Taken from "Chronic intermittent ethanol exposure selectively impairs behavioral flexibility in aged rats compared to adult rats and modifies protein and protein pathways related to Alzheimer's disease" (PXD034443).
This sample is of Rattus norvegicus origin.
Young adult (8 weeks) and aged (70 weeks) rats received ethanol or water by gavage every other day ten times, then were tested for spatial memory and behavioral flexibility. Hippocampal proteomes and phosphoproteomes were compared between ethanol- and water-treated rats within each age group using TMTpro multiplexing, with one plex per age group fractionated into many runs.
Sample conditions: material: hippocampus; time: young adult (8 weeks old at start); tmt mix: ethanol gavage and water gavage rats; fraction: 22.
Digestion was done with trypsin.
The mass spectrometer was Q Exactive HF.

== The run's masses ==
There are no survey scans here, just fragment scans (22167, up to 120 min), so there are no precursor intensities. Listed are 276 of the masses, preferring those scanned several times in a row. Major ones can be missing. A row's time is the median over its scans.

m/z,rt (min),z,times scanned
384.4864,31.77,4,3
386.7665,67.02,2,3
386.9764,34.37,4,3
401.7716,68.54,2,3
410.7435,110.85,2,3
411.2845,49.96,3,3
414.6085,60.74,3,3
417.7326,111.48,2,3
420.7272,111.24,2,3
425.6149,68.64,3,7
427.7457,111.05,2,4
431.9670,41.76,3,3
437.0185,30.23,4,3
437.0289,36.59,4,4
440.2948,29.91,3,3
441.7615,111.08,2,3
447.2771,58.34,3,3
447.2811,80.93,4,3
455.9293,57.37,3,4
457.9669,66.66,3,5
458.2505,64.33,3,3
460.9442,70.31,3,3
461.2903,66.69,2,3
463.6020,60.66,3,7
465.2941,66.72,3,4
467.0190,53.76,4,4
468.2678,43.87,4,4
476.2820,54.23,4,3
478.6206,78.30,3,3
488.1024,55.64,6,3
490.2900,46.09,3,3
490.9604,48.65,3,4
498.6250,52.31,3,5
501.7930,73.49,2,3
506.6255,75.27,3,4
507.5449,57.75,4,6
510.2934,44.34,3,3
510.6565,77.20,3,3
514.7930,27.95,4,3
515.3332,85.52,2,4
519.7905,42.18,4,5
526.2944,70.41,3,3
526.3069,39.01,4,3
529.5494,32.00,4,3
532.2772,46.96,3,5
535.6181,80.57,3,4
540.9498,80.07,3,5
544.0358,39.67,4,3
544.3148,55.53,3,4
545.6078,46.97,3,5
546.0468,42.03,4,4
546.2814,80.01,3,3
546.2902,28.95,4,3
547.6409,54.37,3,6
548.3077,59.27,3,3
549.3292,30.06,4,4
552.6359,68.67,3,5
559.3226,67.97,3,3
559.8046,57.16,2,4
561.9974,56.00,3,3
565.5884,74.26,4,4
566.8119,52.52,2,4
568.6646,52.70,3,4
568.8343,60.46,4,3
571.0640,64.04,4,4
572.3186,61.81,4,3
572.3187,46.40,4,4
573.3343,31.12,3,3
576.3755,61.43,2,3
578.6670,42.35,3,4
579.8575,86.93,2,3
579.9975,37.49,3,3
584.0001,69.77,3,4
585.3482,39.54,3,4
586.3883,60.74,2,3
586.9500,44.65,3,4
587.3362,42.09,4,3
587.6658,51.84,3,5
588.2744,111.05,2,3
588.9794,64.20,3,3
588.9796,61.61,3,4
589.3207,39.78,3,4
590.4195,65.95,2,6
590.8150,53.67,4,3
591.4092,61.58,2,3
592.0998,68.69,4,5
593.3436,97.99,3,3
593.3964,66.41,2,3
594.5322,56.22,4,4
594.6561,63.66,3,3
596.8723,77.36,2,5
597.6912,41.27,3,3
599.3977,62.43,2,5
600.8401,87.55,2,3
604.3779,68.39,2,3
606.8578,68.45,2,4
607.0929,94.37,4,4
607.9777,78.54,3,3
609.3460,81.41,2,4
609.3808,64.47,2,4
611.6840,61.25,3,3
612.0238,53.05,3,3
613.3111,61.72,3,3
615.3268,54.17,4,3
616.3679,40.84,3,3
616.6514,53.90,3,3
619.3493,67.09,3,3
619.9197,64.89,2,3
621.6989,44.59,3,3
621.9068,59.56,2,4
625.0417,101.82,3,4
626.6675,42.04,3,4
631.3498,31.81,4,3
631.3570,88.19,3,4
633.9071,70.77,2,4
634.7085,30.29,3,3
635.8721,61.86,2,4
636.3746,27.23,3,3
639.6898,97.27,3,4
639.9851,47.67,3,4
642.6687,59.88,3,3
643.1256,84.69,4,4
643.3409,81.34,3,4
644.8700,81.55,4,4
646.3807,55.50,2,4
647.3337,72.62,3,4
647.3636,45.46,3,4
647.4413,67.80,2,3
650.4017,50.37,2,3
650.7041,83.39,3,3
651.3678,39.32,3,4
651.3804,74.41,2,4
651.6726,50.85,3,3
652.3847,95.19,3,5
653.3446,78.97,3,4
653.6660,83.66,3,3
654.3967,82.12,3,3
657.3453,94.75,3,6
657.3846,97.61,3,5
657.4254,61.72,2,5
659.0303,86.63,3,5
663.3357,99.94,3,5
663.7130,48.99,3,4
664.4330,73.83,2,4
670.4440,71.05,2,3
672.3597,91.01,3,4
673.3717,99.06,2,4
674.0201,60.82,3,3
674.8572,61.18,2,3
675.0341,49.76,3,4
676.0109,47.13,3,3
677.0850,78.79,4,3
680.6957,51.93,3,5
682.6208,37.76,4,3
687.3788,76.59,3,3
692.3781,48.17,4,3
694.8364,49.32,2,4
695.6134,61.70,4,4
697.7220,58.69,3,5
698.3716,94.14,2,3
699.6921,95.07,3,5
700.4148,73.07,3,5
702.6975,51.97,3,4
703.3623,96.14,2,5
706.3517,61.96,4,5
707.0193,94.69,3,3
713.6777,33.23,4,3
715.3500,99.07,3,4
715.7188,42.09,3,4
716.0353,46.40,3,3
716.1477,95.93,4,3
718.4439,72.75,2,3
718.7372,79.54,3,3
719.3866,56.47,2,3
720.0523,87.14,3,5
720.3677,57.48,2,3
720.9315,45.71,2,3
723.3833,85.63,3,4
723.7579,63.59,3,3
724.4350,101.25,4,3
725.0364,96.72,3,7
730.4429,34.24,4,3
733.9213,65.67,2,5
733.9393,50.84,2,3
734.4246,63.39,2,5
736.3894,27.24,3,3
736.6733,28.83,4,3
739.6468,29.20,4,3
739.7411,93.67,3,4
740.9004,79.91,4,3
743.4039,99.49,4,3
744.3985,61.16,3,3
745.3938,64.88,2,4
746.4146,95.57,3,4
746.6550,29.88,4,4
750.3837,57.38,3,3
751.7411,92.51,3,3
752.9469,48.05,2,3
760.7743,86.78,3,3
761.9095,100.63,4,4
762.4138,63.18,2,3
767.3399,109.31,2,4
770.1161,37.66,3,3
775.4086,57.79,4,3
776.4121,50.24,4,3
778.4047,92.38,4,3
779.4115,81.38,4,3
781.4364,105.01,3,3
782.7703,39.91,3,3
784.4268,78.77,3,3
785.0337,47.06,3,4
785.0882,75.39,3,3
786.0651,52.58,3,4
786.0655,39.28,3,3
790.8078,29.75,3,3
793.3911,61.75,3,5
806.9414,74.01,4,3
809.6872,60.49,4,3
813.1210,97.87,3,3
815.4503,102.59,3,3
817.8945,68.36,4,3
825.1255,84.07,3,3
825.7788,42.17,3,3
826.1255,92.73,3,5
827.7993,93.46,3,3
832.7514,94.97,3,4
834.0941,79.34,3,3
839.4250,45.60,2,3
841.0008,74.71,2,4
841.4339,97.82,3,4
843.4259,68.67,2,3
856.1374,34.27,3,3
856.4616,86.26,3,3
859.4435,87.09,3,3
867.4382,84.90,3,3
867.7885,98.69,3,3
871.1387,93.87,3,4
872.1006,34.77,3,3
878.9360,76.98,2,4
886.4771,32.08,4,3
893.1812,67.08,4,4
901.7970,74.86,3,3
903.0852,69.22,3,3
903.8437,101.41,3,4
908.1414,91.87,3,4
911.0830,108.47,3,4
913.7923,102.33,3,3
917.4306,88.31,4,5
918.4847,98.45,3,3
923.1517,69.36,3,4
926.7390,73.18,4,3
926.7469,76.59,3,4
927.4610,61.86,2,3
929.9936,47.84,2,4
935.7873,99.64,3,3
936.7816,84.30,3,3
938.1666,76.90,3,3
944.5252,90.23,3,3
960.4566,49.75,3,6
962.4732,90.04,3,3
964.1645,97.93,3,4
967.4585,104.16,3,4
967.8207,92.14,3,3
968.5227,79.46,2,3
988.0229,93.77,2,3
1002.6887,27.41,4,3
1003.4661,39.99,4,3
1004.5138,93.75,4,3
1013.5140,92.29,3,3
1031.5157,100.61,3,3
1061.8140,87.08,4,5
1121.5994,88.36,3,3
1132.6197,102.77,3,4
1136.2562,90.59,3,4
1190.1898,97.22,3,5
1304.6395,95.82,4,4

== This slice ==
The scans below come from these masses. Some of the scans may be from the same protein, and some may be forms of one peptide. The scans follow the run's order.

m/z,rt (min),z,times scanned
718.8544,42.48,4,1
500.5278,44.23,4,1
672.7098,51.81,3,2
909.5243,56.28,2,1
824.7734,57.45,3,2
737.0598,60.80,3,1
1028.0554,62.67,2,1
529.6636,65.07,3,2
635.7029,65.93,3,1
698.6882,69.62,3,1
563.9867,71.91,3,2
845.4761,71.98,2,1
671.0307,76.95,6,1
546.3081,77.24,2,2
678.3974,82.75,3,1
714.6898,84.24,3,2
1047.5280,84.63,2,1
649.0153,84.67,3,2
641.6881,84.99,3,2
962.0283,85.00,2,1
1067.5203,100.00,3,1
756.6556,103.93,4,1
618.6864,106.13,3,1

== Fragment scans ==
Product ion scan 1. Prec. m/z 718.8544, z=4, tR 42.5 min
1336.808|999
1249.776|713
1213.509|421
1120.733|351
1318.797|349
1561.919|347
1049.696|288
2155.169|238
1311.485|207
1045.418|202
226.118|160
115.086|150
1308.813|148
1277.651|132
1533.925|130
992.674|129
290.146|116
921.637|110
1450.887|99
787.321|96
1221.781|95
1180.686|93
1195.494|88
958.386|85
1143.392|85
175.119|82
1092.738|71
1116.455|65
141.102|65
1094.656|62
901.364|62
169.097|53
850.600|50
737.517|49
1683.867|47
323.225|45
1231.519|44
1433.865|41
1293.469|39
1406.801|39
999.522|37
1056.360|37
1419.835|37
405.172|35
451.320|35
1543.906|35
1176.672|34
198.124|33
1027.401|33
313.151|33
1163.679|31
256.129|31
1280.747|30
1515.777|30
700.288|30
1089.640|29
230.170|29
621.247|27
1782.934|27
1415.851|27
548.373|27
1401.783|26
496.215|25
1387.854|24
Hits: {"[TMTpro]-K[TMTpro]LAAGAESPQPASGNS[Phospho]PSEDDR": "85%"}
Labelled peaks:
141.102  internal PA-CO
169.097  internal PA
175.119  y1
198.124  internal PQ-CO
226.118  internal PQ
256.129  internal PAS
290.146  y2
313.151  internal SPQ
405.172  y3
621.247  y5
700.288  y6-H2O
737.517  b1
787.321  y7-H3PO4
850.600  b2
901.364  y8-H3PO4
921.637  b3
958.386  y9-H3PO4
992.674  b4
1045.418  y10-H3PO4
1049.696  b5
1056.360  y9
1092.738  a6
1116.455  y11-H3PO4
1120.733  b6
1143.392  y10
1213.509  y12-H3PO4
1221.781  a7
1249.776  b7
1293.469  y12-H2O
1308.813  a8
1311.485  y12
1318.797  b8-H2O
1336.808  b8
1415.851  b9-H2O
1433.865  b9
1533.925  a10
1543.906  b10-H2O
1561.919  b10

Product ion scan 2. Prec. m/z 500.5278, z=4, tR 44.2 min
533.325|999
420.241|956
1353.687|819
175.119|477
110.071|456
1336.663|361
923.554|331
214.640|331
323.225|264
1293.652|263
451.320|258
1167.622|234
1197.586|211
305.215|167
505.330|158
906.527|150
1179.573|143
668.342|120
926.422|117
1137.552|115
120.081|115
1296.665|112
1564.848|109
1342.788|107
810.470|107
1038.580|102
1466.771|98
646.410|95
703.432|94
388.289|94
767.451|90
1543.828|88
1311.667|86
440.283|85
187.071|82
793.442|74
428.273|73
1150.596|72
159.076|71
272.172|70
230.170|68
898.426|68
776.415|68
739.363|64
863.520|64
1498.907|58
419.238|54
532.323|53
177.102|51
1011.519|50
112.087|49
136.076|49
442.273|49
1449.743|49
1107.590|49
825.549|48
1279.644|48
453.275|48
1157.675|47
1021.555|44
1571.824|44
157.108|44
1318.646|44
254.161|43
Hits: {"[TMTpro]-DLLGEEDIPREPRR": "99%"}
Labelled peaks:
112.087  R-NH3 immonium
157.108  y1-H2O
159.076  internal GE-CO
175.119  y1
187.071  internal GE
214.640  y3++
254.161  internal PR
305.215  cleaved tag
420.241  b1
428.273  y3
453.275  y7-H2O++
505.330  a2
533.325  b2
646.410  b3
668.342  y11-H2O++
703.432  b4
793.442  y6-NH3
810.470  y6
906.527  y7-NH3
923.554  y7
1021.555  y8-NH3
1038.580  y8
1150.596  y9-NH3
1167.622  y9
1279.644  y10-NH3
1296.665  y10
1336.663  y11-NH3
1353.687  y11
1449.743  y12-NH3
1466.771  y12
1543.828  a11
1571.824  b11

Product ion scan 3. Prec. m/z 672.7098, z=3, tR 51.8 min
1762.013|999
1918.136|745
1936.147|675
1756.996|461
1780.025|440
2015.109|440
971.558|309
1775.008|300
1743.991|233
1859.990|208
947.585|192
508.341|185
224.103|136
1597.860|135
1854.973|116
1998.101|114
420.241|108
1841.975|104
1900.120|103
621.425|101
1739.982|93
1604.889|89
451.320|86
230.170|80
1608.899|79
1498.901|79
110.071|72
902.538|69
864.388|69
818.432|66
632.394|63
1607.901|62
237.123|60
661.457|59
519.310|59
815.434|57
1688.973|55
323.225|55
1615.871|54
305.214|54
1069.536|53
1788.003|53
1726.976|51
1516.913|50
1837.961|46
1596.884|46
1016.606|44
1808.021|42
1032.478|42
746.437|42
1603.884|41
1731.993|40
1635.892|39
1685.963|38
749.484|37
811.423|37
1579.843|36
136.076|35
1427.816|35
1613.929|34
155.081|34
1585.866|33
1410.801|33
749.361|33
Hits: {"[TMTpro]-DVINRS[Phospho]PTQLGK[TMTpro]": "99%"}
Labelled peaks:
305.214  cleaved tag
420.241  b1
451.320  y1
508.341  y2
519.310  b2
621.425  y3
632.394  b3
746.437  b4
749.484  y4
902.538  b5
947.585  y6
971.558  b6-H3PO4
1016.606  y7-H3PO4
1069.536  b6
1410.801  b10-H3PO4
1498.901  y11-H3PO4
1579.843  y11-NH3
1596.884  y11

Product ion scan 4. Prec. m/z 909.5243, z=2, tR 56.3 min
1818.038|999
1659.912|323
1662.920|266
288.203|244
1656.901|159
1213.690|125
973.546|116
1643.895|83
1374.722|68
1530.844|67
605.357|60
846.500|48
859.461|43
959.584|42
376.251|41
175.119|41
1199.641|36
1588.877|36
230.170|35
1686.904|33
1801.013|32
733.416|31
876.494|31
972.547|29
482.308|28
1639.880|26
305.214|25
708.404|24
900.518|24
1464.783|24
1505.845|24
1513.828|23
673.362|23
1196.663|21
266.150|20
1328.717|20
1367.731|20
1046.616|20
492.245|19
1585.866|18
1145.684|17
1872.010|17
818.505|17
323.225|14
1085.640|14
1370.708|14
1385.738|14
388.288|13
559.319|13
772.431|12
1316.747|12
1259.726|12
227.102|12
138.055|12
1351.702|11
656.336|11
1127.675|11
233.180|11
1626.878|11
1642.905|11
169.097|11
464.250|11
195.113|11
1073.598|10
Hits: {"K[TMTpro]GDQILSVNGVDLR": "70%", "[TMTpro]-KGDQILSVNGVDLR": "30%"}
The doubt is over which residue is modified.
Labelled peaks for the leading candidate:
175.119  y1
288.203  y2
305.214  cleaved tag
559.319  y5
605.357  b3
656.336  y6-NH3
673.362  y6
733.416  b4
772.431  y7
818.505  a5
846.500  b5
859.461  y8
900.518  parent-H2O++
959.584  b6
972.547  y9
1046.616  b7
1085.640  y10
1127.675  b8-H2O
1145.684  b8
1196.663  y11-NH3
1213.690  y11
1259.726  b9
1316.747  b10
1328.717  y12
1367.731  y13-H2O
1385.738  y13
1513.828  b12-NH3
1530.844  b12
1818.038  parent

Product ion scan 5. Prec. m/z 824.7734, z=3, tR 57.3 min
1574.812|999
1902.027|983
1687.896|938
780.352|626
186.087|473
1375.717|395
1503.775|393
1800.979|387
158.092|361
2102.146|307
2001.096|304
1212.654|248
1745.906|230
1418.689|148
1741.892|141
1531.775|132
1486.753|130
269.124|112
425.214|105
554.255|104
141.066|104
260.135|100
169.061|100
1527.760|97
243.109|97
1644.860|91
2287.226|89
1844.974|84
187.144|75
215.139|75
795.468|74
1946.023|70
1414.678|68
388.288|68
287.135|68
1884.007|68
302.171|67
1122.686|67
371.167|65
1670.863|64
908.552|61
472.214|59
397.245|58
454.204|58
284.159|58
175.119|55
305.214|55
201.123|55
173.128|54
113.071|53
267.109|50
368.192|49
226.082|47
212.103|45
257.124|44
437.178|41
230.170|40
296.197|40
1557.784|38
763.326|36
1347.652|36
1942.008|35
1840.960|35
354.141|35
Hits: {"NAGQTVTIIAQYK[TMTpro]PEEYSR": "99%"}
Labelled peaks:
158.092  a2
169.061  b2-NH3
173.128  internal TV-CO
175.119  y1
186.087  b2
187.144  internal TI-CO
201.123  internal TV
215.139  internal TI
226.082  b3-NH3
243.109  b3
257.124  internal AGQ
269.124  internal GQT-H2O
284.159  internal TVT-H2O
287.135  internal GQT
302.171  internal TVT
305.214  cleaved tag
354.141  b4-NH3
371.167  b4
425.214  y3
454.204  b5-H2O
472.214  b5
554.255  y4
763.326  y6-NH3
780.352  y6
795.468  internal AQYK[TMTpro]
1212.654  y7
1375.717  y8
1486.753  y9-NH3
1503.775  y9
1557.784  y10-NH3
1574.812  y10
1670.863  y11-NH3
1687.896  y11
1800.979  y12
1884.007  y13-H2O
1902.027  y13
2001.096  y14
2102.146  y15
2287.226  y17

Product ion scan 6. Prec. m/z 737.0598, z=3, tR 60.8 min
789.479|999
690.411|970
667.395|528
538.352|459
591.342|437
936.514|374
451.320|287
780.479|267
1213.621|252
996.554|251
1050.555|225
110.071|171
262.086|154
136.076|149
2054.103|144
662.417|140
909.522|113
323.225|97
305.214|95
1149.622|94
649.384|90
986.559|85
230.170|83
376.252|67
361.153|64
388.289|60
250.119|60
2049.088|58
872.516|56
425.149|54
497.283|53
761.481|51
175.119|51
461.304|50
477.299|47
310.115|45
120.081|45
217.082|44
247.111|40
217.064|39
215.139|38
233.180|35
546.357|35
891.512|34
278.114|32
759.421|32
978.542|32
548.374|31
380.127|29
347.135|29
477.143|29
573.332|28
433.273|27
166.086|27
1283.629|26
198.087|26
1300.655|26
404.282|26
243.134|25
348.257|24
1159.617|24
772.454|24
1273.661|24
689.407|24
Hits: {"[TMTpro]-ATNVVM[Oxidation]NYSEIESK[TMTpro]": "99%"}
Labelled peaks:
136.076  Y immonium
215.139  internal EI-CO
217.082  internal SE
243.134  internal EI
247.111  internal VM[Oxidation]
250.119  internal NY-CO
262.086  internal M[Oxidation]N
278.114  internal NY
305.214  cleaved tag
348.257  a1
361.153  internal VM[Oxidation]N
376.252  b1
425.149  internal M[Oxidation]NY
451.320  y1
477.299  b2
538.352  y2
573.332  b3-H2O
591.342  b3
649.384  y3-H2O
662.417  a4
667.395  y3
690.411  b4
761.481  a5
772.454  b5-NH3
780.479  y4
789.479  b5
872.516  b6-CH4SO
891.512  y5-H2O
909.522  y5
936.514  b6
978.542  y6-H2O
986.559  b7-CH4SO
996.554  y6
1050.555  b7
1149.622  b8-CH4SO
1159.617  y7
1213.621  b8
1273.661  y8
1283.629  b9-NH3
1300.655  b9

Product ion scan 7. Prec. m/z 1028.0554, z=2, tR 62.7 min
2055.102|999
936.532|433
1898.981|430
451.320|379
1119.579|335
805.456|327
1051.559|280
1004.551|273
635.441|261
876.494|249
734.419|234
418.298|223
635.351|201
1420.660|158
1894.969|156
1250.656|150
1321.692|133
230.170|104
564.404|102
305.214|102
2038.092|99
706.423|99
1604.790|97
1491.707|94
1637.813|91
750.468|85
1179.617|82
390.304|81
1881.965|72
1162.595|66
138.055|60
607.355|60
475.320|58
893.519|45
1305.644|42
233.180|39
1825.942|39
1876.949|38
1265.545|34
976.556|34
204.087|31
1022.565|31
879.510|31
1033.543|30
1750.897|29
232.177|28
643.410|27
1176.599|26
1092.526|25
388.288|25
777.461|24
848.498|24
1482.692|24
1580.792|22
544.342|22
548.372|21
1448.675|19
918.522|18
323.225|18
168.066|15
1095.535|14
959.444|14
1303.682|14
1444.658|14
Hits: {"[TMTpro]-LGC[Carbamidomethyl]VAAQN[Deamidated]GEDAIK[TMTpro]": "99%"}
Labelled peaks:
305.214  cleaved tag
390.304  a1
418.298  b1
451.320  y1
475.320  b2
564.404  y2
607.355  a3
635.351  b3
635.441  y3
706.423  a4
734.419  b4
750.468  y4
777.461  a5
805.456  b5
848.498  a6
876.494  b6
879.510  y5
918.522  y6-H2O
936.532  y6
976.556  a7
1004.551  b7
1033.543  y7-H2O
1051.559  y7
1119.579  b8
1162.595  y8-NH3
1176.599  b9
1179.617  y8
1250.656  y9
1303.682  y10-H2O
1305.644  b10
1321.692  y10
1420.660  b11
1491.707  b12
1580.792  y12
1604.790  b13
1637.813  y13
2055.102  parent

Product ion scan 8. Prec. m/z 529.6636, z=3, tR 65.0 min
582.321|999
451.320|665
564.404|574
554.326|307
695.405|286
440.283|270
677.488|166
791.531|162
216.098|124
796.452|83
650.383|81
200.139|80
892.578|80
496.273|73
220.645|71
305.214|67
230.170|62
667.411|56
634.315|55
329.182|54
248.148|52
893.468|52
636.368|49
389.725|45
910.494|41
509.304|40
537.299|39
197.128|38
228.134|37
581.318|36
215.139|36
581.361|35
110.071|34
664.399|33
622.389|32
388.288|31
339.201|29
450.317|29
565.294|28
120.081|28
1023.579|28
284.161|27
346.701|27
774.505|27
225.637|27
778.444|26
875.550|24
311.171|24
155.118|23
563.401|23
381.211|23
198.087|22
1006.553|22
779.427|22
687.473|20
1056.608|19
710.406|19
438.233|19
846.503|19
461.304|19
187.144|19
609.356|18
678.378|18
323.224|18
Hits: {"[TMTpro]-NYLTNLLK[TMTpro]": "99%"}
Labelled peaks:
187.144  internal LT-CO
197.128  internal LT-H2O
198.087  internal TN-H2O
200.139  internal NL-CO
215.139  internal LT
216.098  internal TN
228.134  internal NL
305.214  cleaved tag
311.171  internal LTN-H2O
329.182  internal LTN
451.320  y1
554.326  a2
564.404  y2
565.294  b2-NH3
582.321  b2
667.411  a3
677.488  y3
678.378  b3-NH3
695.405  b3
774.505  y4-NH3
778.444  b4-H2O
779.427  b4-NH3
791.531  y4
796.452  b4
875.550  y5-NH3
892.578  y5
893.468  b5-NH3
910.494  b5
1006.553  b6-NH3
1023.579  b6

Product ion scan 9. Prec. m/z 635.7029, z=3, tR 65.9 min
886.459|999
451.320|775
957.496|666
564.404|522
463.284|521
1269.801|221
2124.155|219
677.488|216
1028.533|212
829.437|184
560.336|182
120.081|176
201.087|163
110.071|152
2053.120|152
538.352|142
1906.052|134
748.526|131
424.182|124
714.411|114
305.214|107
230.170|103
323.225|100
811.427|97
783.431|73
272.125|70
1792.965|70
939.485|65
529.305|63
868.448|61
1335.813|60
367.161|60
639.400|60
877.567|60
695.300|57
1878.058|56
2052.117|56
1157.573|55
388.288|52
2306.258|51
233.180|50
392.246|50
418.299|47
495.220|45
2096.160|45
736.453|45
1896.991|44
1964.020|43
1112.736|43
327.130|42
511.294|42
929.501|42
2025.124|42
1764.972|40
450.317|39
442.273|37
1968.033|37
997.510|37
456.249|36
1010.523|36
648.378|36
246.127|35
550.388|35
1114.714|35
Hits: {"[TMTpro]-SAPPGDGAAEALLK[TMTpro]": "99%"}
Labelled peaks:
201.087  internal AE
272.125  internal AAE
305.214  cleaved tag
327.130  internal PGDG
367.161  internal PPGD
392.246  b1
424.182  internal PPGDG
451.320  y1
463.284  b2
495.220  internal PPGDGA
560.336  b3
564.404  y2
677.488  y3
714.411  b5
748.526  y4
811.427  b6-H2O
829.437  b6
868.448  b7-H2O
877.567  y5
886.459  b7
929.501  a8
939.485  b8-H2O
957.496  b8
1010.523  b9-H2O
1028.533  b9
1157.573  b10

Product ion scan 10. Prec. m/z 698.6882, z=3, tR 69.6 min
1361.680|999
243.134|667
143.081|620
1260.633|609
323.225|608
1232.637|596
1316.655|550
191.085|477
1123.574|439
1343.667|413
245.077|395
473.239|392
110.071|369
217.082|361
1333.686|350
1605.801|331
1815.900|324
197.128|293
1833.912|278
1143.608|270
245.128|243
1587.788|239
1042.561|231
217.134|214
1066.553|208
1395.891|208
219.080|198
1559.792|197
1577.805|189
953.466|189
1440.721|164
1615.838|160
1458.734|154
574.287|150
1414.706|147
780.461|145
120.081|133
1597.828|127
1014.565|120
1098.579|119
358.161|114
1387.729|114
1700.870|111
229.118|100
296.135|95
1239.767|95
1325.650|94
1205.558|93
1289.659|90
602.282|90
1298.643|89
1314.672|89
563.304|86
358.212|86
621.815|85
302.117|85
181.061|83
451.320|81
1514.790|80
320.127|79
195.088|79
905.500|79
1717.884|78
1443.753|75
Hits: {"[TMTpro]-SMTASGNLGHTPFLDEL": "99%"}
Labelled peaks:
110.071  H immonium
120.081  F immonium
243.134  y2-H2O
296.135  internal GHT
358.161  y3-H2O
358.212  internal PFL
473.239  internal PFLD
602.282  internal PFLDE
621.815  b10-H2O++
953.466  b7
1066.553  b8
1123.574  b9
1232.637  a10
1260.633  b10
1333.686  a11
1343.667  b11-H2O
1361.680  b11
1440.721  b12-H2O
1458.734  b12
1577.805  a13
1587.788  b13-H2O
1605.801  b13
1700.870  b14-H2O
1815.900  b15-H2O
1833.912  b15

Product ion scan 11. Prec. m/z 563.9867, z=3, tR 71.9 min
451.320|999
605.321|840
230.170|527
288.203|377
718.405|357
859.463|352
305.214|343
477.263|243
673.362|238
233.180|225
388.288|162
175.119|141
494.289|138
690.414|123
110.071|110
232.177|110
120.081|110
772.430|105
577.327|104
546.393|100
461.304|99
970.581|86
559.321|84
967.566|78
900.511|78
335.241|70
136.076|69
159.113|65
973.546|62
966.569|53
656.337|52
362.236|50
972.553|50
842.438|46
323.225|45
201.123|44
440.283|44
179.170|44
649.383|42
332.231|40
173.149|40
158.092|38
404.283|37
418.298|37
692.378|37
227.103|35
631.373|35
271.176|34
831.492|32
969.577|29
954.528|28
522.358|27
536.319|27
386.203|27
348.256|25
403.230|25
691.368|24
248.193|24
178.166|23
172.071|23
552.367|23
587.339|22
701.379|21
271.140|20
Hits: {"[TMTpro]-GDQILSVNGVDLR": "99%"}
Labelled peaks:
158.092  y1-NH3
172.071  internal NG
175.119  y1
201.123  internal LS
271.140  internal VNG
271.176  y2-NH3
288.203  y2
305.214  cleaved tag
362.236  b1
386.203  y3-NH3
403.230  y3
477.263  b2
559.321  y5
577.327  a3
605.321  b3
656.337  y6-NH3
673.362  y6
690.414  a4
701.379  b4-NH3
718.405  b4
772.430  y7
831.492  b5
842.438  y8-NH3
859.463  y8
900.511  b6-H2O
954.528  y9-H2O
972.553  y9

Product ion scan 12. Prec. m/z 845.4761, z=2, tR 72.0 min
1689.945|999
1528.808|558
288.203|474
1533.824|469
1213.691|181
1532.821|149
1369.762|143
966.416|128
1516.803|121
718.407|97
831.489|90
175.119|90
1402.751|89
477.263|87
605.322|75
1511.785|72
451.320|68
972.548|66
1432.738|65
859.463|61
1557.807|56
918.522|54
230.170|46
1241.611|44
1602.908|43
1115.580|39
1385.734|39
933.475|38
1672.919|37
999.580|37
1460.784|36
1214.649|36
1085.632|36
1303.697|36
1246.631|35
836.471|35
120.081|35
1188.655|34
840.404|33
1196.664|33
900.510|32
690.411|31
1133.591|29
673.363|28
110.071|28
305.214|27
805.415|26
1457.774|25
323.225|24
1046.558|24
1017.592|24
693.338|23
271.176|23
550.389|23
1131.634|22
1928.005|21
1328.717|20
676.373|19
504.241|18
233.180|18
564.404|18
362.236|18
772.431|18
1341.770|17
The same neutral mass as scan 11, in a different charge state and at about the same time. The peaks in common include scan 11's b4, b5, y1, y2, y6, y7, y8 and y9.
Hits: {"[TMTpro]-GDQILSVNGVDLR": "99%"}
Labelled peaks:
175.119  y1
271.176  y2-NH3
288.203  y2
305.214  cleaved tag
362.236  b1
477.263  b2
605.322  b3
673.363  y6
690.411  a4
718.407  b4
772.431  y7
831.489  b5
836.471  parent-H2O++
859.463  y8
900.510  b6-H2O
918.522  b6
972.548  y9
999.580  b7-H2O
1017.592  b7
1085.632  y10
1131.634  b8
1188.655  b9
1196.664  y11-NH3
1213.691  y11
1328.717  y12
1385.734  b11-NH3
1402.751  b11
1689.945  parent
Likely interfering peptide: [TMTpro]-AYHEQLSVAEITNAC[Carbamidomethyl]FEPANQM[Oxidation]VK[TMTpro] (4+), giving y1 451.320, y2 550.389, b3 676.373, b4 805.415, b5 933.475, b6 1046.558, b7 1133.591, b9 1303.697, b10 1432.738

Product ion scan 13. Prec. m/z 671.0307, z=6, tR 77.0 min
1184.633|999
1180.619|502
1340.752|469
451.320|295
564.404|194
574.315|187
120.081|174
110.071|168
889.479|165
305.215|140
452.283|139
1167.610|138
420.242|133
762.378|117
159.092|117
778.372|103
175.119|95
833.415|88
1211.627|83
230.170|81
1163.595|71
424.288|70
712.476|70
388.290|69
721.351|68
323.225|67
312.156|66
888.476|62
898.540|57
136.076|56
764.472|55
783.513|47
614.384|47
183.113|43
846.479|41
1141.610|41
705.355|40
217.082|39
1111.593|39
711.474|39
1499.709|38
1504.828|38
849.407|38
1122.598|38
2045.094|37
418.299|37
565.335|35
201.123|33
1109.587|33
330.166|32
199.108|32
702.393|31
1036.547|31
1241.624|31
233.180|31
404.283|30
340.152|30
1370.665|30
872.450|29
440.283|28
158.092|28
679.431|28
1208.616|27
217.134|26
Hits: {"[TMTpro]-WINAGHEEEELK[TMTpro]PFVEPELDISDQK[TMTpro]R": "90%"}
Labelled peaks:
110.071  H immonium
120.081  F immonium
158.092  y1-NH3
159.092  W immonium
175.119  y1
305.215  cleaved tag
846.479  b5
1241.624  b8
1370.665  b9
1499.709  b10
1504.828  y10
2045.094  b12

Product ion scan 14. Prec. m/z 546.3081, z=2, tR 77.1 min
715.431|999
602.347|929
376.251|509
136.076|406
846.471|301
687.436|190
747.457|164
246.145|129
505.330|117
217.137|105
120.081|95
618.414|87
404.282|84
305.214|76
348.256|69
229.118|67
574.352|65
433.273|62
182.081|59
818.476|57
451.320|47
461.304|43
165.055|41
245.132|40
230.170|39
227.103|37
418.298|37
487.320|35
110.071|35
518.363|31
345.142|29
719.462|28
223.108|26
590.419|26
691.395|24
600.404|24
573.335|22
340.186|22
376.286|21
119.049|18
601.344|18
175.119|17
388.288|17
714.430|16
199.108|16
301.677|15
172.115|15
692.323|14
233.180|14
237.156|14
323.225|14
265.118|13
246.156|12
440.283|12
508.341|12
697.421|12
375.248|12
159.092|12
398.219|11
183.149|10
Hits: {"[TMTpro]-APEIMLN": "70%"}
Labelled peaks:
199.108  internal PE-CO
217.137  internal IM-CO
227.103  internal PE
229.118  y2-NH3
245.132  internal IM
246.145  y2
305.214  cleaved tag
340.186  internal PEI
348.256  a1
376.251  b1
574.352  a3
602.347  b3
687.436  a4
697.421  b4-H2O
715.431  b4
818.476  a5
846.471  b5

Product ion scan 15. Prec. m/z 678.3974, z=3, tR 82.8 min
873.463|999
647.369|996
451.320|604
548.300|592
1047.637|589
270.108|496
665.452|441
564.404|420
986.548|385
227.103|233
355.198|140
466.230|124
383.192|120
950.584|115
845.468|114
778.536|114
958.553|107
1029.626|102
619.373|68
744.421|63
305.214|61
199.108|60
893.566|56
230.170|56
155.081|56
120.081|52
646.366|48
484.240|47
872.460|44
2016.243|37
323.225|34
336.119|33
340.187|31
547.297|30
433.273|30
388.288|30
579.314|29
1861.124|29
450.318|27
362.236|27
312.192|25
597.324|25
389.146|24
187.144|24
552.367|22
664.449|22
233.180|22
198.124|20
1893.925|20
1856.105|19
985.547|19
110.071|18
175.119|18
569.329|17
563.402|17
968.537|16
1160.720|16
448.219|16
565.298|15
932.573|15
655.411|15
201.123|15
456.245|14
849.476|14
Hits: {"[TMTpro]-GADVPEIPGDLTLK[TMTpro]": "99%"}
Labelled peaks:
155.081  internal PG
199.108  internal PE-CO
227.103  internal PE
270.108  internal PGD
305.214  cleaved tag
340.187  internal PEI
362.236  b1
383.192  internal ADVP
433.273  b2
451.320  y1
484.240  internal PGDLT
548.300  b3
564.404  y2
597.324  internal PGDLTL
619.373  a4
647.369  b4
665.452  y3
744.421  b5
778.536  y4
845.468  a6
873.463  b6
893.566  y5
932.573  y6-H2O
950.584  y6
958.553  a7
968.537  b7-H2O
986.548  b7
1029.626  y7-H2O
1047.637  y7
1160.720  y8

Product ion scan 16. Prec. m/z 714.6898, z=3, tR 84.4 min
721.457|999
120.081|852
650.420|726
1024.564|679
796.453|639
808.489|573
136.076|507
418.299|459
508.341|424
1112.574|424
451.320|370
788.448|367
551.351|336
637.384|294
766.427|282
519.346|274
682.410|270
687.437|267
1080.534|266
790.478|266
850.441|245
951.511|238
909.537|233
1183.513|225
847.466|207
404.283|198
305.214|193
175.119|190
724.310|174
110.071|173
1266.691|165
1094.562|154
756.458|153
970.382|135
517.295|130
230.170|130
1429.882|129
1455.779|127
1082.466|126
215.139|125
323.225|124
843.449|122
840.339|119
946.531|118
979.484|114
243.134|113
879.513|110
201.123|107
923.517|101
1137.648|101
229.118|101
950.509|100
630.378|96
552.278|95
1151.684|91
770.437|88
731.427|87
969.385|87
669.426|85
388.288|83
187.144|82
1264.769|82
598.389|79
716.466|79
Hits: {"[TMTpro]-IPTAC[Carbamidomethyl]ITIEDAEMMSR": "90%"}
Labelled peaks:
175.119  y1
305.214  cleaved tag
418.299  b1
598.389  b3-H2O
669.426  b4-H2O
687.437  b4
724.310  y6
847.466  b5

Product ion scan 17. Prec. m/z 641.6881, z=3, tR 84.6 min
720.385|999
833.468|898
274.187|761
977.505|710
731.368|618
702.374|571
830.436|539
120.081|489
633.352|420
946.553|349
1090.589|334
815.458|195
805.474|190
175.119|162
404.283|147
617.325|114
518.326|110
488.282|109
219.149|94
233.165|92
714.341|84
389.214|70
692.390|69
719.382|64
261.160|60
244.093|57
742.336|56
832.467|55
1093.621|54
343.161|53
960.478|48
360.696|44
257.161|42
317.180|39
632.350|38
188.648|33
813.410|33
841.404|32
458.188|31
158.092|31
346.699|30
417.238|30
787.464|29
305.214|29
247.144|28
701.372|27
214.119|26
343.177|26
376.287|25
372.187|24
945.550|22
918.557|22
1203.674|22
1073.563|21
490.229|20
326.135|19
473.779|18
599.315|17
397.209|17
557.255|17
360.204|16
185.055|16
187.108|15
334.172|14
Hits: {"[TMTpro]-VNDSILFVNEVDVR": "99%"}
Labelled peaks:
120.081  F immonium
158.092  y1-NH3
175.119  y1
214.119  internal VN
219.149  internal FV-CO
233.165  internal LF-CO
244.093  internal NE
247.144  internal FV
257.161  y2-NH3
261.160  internal LF
274.187  y2
305.214  cleaved tag
343.161  internal VNE
372.187  y3-NH3
376.287  a1
389.214  y3
404.283  b1
458.188  internal NEVD
488.282  y4
490.229  internal FVNE
518.326  b2
599.315  y5-H2O
617.325  y5
633.352  b3
692.390  a4
702.374  b4-H2O
714.341  y6-NH3
720.385  b4
731.368  y6
805.474  a5
813.410  y7-NH3
815.458  b5-H2O
830.436  y7
833.468  b5
918.557  a6
946.553  b6
960.478  y8-NH3
977.505  y8
1073.563  y9-NH3
1090.589  y9
1093.621  b7
1203.674  y10

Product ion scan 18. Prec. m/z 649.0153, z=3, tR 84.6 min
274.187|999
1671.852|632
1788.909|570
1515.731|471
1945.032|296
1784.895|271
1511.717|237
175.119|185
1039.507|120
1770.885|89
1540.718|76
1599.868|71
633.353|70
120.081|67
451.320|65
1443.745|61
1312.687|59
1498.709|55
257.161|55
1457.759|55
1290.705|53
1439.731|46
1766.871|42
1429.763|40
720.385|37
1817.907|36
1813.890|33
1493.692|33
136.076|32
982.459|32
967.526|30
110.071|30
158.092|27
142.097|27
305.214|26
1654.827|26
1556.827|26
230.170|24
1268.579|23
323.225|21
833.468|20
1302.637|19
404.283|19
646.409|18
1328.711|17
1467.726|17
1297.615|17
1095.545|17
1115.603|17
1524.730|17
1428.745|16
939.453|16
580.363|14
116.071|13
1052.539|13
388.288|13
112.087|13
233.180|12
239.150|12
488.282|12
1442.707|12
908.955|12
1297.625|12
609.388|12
Hits: unknown

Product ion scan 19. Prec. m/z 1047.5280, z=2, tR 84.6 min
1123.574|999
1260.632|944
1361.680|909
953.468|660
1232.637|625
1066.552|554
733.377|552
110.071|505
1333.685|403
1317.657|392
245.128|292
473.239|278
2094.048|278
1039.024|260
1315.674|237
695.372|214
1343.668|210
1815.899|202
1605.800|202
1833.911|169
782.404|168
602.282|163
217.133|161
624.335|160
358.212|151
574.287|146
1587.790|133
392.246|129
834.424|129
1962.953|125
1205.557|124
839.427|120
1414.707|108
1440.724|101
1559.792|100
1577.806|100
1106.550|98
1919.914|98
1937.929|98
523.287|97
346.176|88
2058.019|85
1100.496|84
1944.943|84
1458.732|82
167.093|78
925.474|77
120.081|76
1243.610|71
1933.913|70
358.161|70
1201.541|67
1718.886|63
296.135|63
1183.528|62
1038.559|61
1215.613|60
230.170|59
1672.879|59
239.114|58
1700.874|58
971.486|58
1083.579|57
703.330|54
The same neutral mass as scan 10, at another charge, but 15 min later. The peaks in common include scan 10's b7, b8, b9, b10, b11, b12, b13 and b15.
Hits: {"[TMTpro]-SMTASGNLGHTPFLDEL": "99%"}
Labelled peaks:
110.071  H immonium
120.081  F immonium
217.133  internal PF-CO
239.114  internal HT
245.128  internal PF
296.135  internal GHT
346.176  internal TPF
358.161  y3-H2O
358.212  internal PFL
392.246  b1
473.239  internal PFLD
523.287  b2
602.282  internal PFLDE
624.335  b3
695.372  b4
733.377  y6
782.404  b5
834.424  y7
839.427  b6
925.474  a7
953.468  b7
971.486  y8
1038.559  a8
1039.024  parent-NH3++
1066.552  b8
1106.550  b9-NH3
1123.574  b9
1232.637  a10
1243.610  b10-NH3
1260.632  b10
1333.685  a11
1343.668  b11-H2O
1361.680  b11
1440.724  b12-H2O
1458.732  b12
1577.806  a13
1587.790  b13-H2O
1605.800  b13
1700.874  b14-H2O
1718.886  b14
1815.899  b15-H2O
1833.911  b15
1944.943  b16-H2O
1962.953  b16
2094.048  parent

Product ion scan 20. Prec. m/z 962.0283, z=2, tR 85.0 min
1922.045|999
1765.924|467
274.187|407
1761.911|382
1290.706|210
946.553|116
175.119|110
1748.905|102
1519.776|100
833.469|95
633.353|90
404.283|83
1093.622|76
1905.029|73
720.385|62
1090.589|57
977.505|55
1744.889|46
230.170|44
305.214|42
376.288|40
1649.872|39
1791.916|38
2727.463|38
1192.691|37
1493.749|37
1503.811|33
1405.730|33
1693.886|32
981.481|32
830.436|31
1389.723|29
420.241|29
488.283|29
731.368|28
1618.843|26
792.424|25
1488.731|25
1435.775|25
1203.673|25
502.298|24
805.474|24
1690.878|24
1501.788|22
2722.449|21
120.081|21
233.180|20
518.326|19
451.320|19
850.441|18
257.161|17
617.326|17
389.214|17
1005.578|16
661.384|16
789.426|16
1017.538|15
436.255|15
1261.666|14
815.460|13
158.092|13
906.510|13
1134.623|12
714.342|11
The same neutral mass as scan 17, at another charge and at about the same time. The peaks in common include scan 17's y3, y4, y5, y6, y7, y8, y9 and y10.
Hits: {"[TMTpro]-VNDSILFVNEVDVR": "99%"}
Labelled peaks:
120.081  F immonium
158.092  y1-NH3
175.119  y1
257.161  y2-NH3
274.187  y2
305.214  cleaved tag
376.288  a1
389.214  y3
404.283  b1
488.283  y4
518.326  b2
617.326  y5
633.353  b3
714.342  y6-NH3
720.385  b4
731.368  y6
805.474  a5
815.460  b5-H2O
830.436  y7
833.469  b5
946.553  b6
977.505  y8
1090.589  y9
1093.622  b7
1192.691  b8
1203.673  y10
1290.706  y11
1405.730  y12
1435.775  b10
1519.776  y13
1649.872  b12

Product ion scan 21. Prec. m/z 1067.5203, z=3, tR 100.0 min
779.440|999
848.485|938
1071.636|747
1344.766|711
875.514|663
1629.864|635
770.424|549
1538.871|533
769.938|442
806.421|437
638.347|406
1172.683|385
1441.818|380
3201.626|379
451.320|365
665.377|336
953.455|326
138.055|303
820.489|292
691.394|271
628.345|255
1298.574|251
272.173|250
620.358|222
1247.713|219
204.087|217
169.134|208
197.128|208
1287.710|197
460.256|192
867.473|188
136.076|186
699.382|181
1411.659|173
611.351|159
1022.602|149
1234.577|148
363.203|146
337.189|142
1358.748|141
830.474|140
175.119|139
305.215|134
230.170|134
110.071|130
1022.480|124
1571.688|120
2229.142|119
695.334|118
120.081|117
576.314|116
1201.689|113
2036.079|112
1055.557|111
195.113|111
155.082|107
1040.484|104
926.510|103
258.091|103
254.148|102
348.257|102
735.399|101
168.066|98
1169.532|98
Hits: {"[TMTpro]-DSLADM[Oxidation]SEELC[Carbamidomethyl]PSSADTPVPLPFFVR": "99%"}
Labelled peaks:
120.081  F immonium
175.119  y1
305.215  cleaved tag
620.358  b3
665.377  y5
691.394  b4
806.421  b5
875.514  y7
953.455  b6
1022.480  b7-H2O
1040.484  b7
1071.636  y9
1169.532  b8
1172.683  y10
1234.577  b9-CH4SO
1287.710  y11
1298.574  b9
1358.748  y12
1411.659  b10
1571.688  b11
1629.864  y15

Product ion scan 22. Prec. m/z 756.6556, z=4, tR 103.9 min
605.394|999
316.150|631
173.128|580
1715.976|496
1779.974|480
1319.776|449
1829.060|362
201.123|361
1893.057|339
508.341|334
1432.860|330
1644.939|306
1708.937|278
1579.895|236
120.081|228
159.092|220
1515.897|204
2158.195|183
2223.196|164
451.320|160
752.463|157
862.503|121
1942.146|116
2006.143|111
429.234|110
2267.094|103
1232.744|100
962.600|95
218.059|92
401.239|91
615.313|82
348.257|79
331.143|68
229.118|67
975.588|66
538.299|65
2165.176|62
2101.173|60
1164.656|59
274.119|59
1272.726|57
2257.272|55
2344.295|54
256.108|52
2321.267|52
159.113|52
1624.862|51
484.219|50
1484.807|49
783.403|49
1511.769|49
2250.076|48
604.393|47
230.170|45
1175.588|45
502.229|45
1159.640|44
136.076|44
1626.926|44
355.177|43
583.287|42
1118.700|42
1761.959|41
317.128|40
Hits: {"SIDIWSVGC[Carbamidomethyl]ILAEM[Oxidation]LSNRPIFPGK[TMTpro]": "99%"}
Labelled peaks:
120.081  F immonium
159.092  W immonium
173.128  a2
201.123  b2
218.059  internal GC[Carbamidomethyl]
229.118  internal ID
256.108  internal WS-H2O
274.119  internal WS
316.150  b3
317.128  internal VGC[Carbamidomethyl]
331.143  internal GC[Carbamidomethyl]I
401.239  a4
429.234  b4
451.320  y1
502.229  internal DIWS
508.341  y2
605.394  y3
615.313  b5
752.463  y4
783.403  b7-H2O
962.600  y6
1118.700  y7
1232.744  y8
1319.776  y9
1432.860  y10
1515.897  y11-CH4SO
1579.895  y11
1644.939  y12-CH4SO
1708.937  y12
1715.976  y13-CH4SO
1761.959  y13-H2O
1779.974  y13
1829.060  y14-CH4SO
1893.057  y14
1942.146  y15-CH4SO
2006.143  y15
2223.196  y17

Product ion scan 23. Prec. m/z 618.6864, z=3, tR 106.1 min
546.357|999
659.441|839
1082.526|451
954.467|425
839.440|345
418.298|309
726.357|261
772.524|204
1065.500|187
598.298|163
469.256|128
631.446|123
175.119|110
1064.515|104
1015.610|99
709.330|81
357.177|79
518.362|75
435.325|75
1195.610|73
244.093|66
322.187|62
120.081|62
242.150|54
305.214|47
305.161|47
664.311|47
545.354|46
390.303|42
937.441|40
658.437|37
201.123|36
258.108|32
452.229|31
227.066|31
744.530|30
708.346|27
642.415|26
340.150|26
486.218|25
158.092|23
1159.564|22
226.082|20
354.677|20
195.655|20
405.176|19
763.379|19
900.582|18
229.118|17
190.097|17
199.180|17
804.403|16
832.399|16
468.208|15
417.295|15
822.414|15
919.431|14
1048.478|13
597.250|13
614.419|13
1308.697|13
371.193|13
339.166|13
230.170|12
Hits: {"[TMTpro]-LQLLQDLQEFFR": "99%"}
Labelled peaks:
120.081  F immonium
158.092  y1-NH3
175.119  y1
201.123  internal DL-CO
229.118  internal DL
242.150  internal QL
244.093  internal QD
258.108  internal QE
305.161  y2-NH3
305.214  cleaved tag
322.187  y2
354.677  y5-H2O++
357.177  internal LQD
371.193  internal LQE
390.303  a1
405.176  internal QEF
418.298  b1
452.229  y3-NH3
469.256  y3
486.218  internal DLQE
518.362  a2
546.357  b2
598.298  y4
631.446  a3
642.415  b3-NH3
659.441  b3
708.346  y5-H2O
709.330  y5-NH3
726.357  y5
744.530  a4
772.524  b4
822.414  y6-NH3
839.440  y6
900.582  b5
937.441  y7-NH3
954.467  y7
1015.610  b6
1064.515  y8-H2O
1065.500  y8-NH3
1082.526  y8
1195.610  y9
1308.697  y10

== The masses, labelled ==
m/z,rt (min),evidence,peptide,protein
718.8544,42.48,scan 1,[TMTpro]-K[TMTpro]LAAGAESPQPASGNS[Phospho]PSEDDR,Prkce
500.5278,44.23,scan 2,[TMTpro]-DLLGEEDIPREPRR,Dlg4
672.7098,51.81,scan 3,[TMTpro]-DVINRS[Phospho]PTQLGK[TMTpro],Arhgap32
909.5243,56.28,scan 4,K[TMTpro]GDQILSVNGVDLR (site uncertain),Dlg4
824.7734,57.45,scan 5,NAGQTVTIIAQYK[TMTpro]PEEYSR,Dlg4
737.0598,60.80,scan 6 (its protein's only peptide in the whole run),[TMTpro]-ATNVVM[Oxidation]NYSEIESK[TMTpro],Clint1 (rests on one peptide)
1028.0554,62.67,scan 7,[TMTpro]-LGC[Carbamidomethyl]VAAQN[Deamidated]GEDAIK[TMTpro],Prkce
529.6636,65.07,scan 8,[TMTpro]-NYLTNLLK[TMTpro],Cul1
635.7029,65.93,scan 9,[TMTpro]-SAPPGDGAAEALLK[TMTpro],Fads6
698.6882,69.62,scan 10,[TMTpro]-SMTASGNLGHTPFLDEL,Uqcrc2
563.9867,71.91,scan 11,[TMTpro]-GDQILSVNGVDLR,Dlg4
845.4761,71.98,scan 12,[TMTpro]-GDQILSVNGVDLR,Dlg4
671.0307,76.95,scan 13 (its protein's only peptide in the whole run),[TMTpro]-WINAGHEEEELK[TMTpro]PFVEPELDISDQK[TMTpro]R,Mark3 (rests on one peptide)
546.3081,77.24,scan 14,[TMTpro]-APEIMLN (uncertain),"Mapk1 (or a close relative), if the peptide is right"
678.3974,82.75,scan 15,[TMTpro]-GADVPEIPGDLTLK[TMTpro],Arhgap32
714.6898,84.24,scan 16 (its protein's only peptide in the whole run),[TMTpro]-IPTAC[Carbamidomethyl]ITIEDAEMMSR,Cpq (rests on one peptide)
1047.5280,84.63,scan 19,[TMTpro]-SMTASGNLGHTPFLDEL,Uqcrc2
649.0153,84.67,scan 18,unlabelled,-
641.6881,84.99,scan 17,[TMTpro]-VNDSILFVNEVDVR,Dlg4
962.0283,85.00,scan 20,[TMTpro]-VNDSILFVNEVDVR,Dlg4
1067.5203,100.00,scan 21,[TMTpro]-DSLADM[Oxidation]SEELC[Carbamidomethyl]PSSADTPVPLPFFVR,Hectd3
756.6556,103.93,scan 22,SIDIWSVGC[Carbamidomethyl]ILAEM[Oxidation]LSNRPIFPGK[TMTpro],Mapk1 (or a close relative)
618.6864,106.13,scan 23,[TMTpro]-LQLLQDLQEFFR,Srgap3

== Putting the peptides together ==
- Scans 1 and 7: 2 peptides of Protein kinase C epsilon type (Prkce, P09216). These scans cover residues 322-343 and 650-663 of its 737 residues.
- Scans 2, 4, 5, 11, 12, 17 and 20: 5 peptides of Disks large homolog 4 (Dlg4, P31016). These scans cover residues 113-126, 300-313, 355-368 and 381-399 of its 724 residues.
- Scans 3 and 15: 2 peptides of Rho GTPase activating protein 32 (Arhgap32, A0ABK0LN08). These scans cover residues 89-102 and 972-983 of its 2112 residues.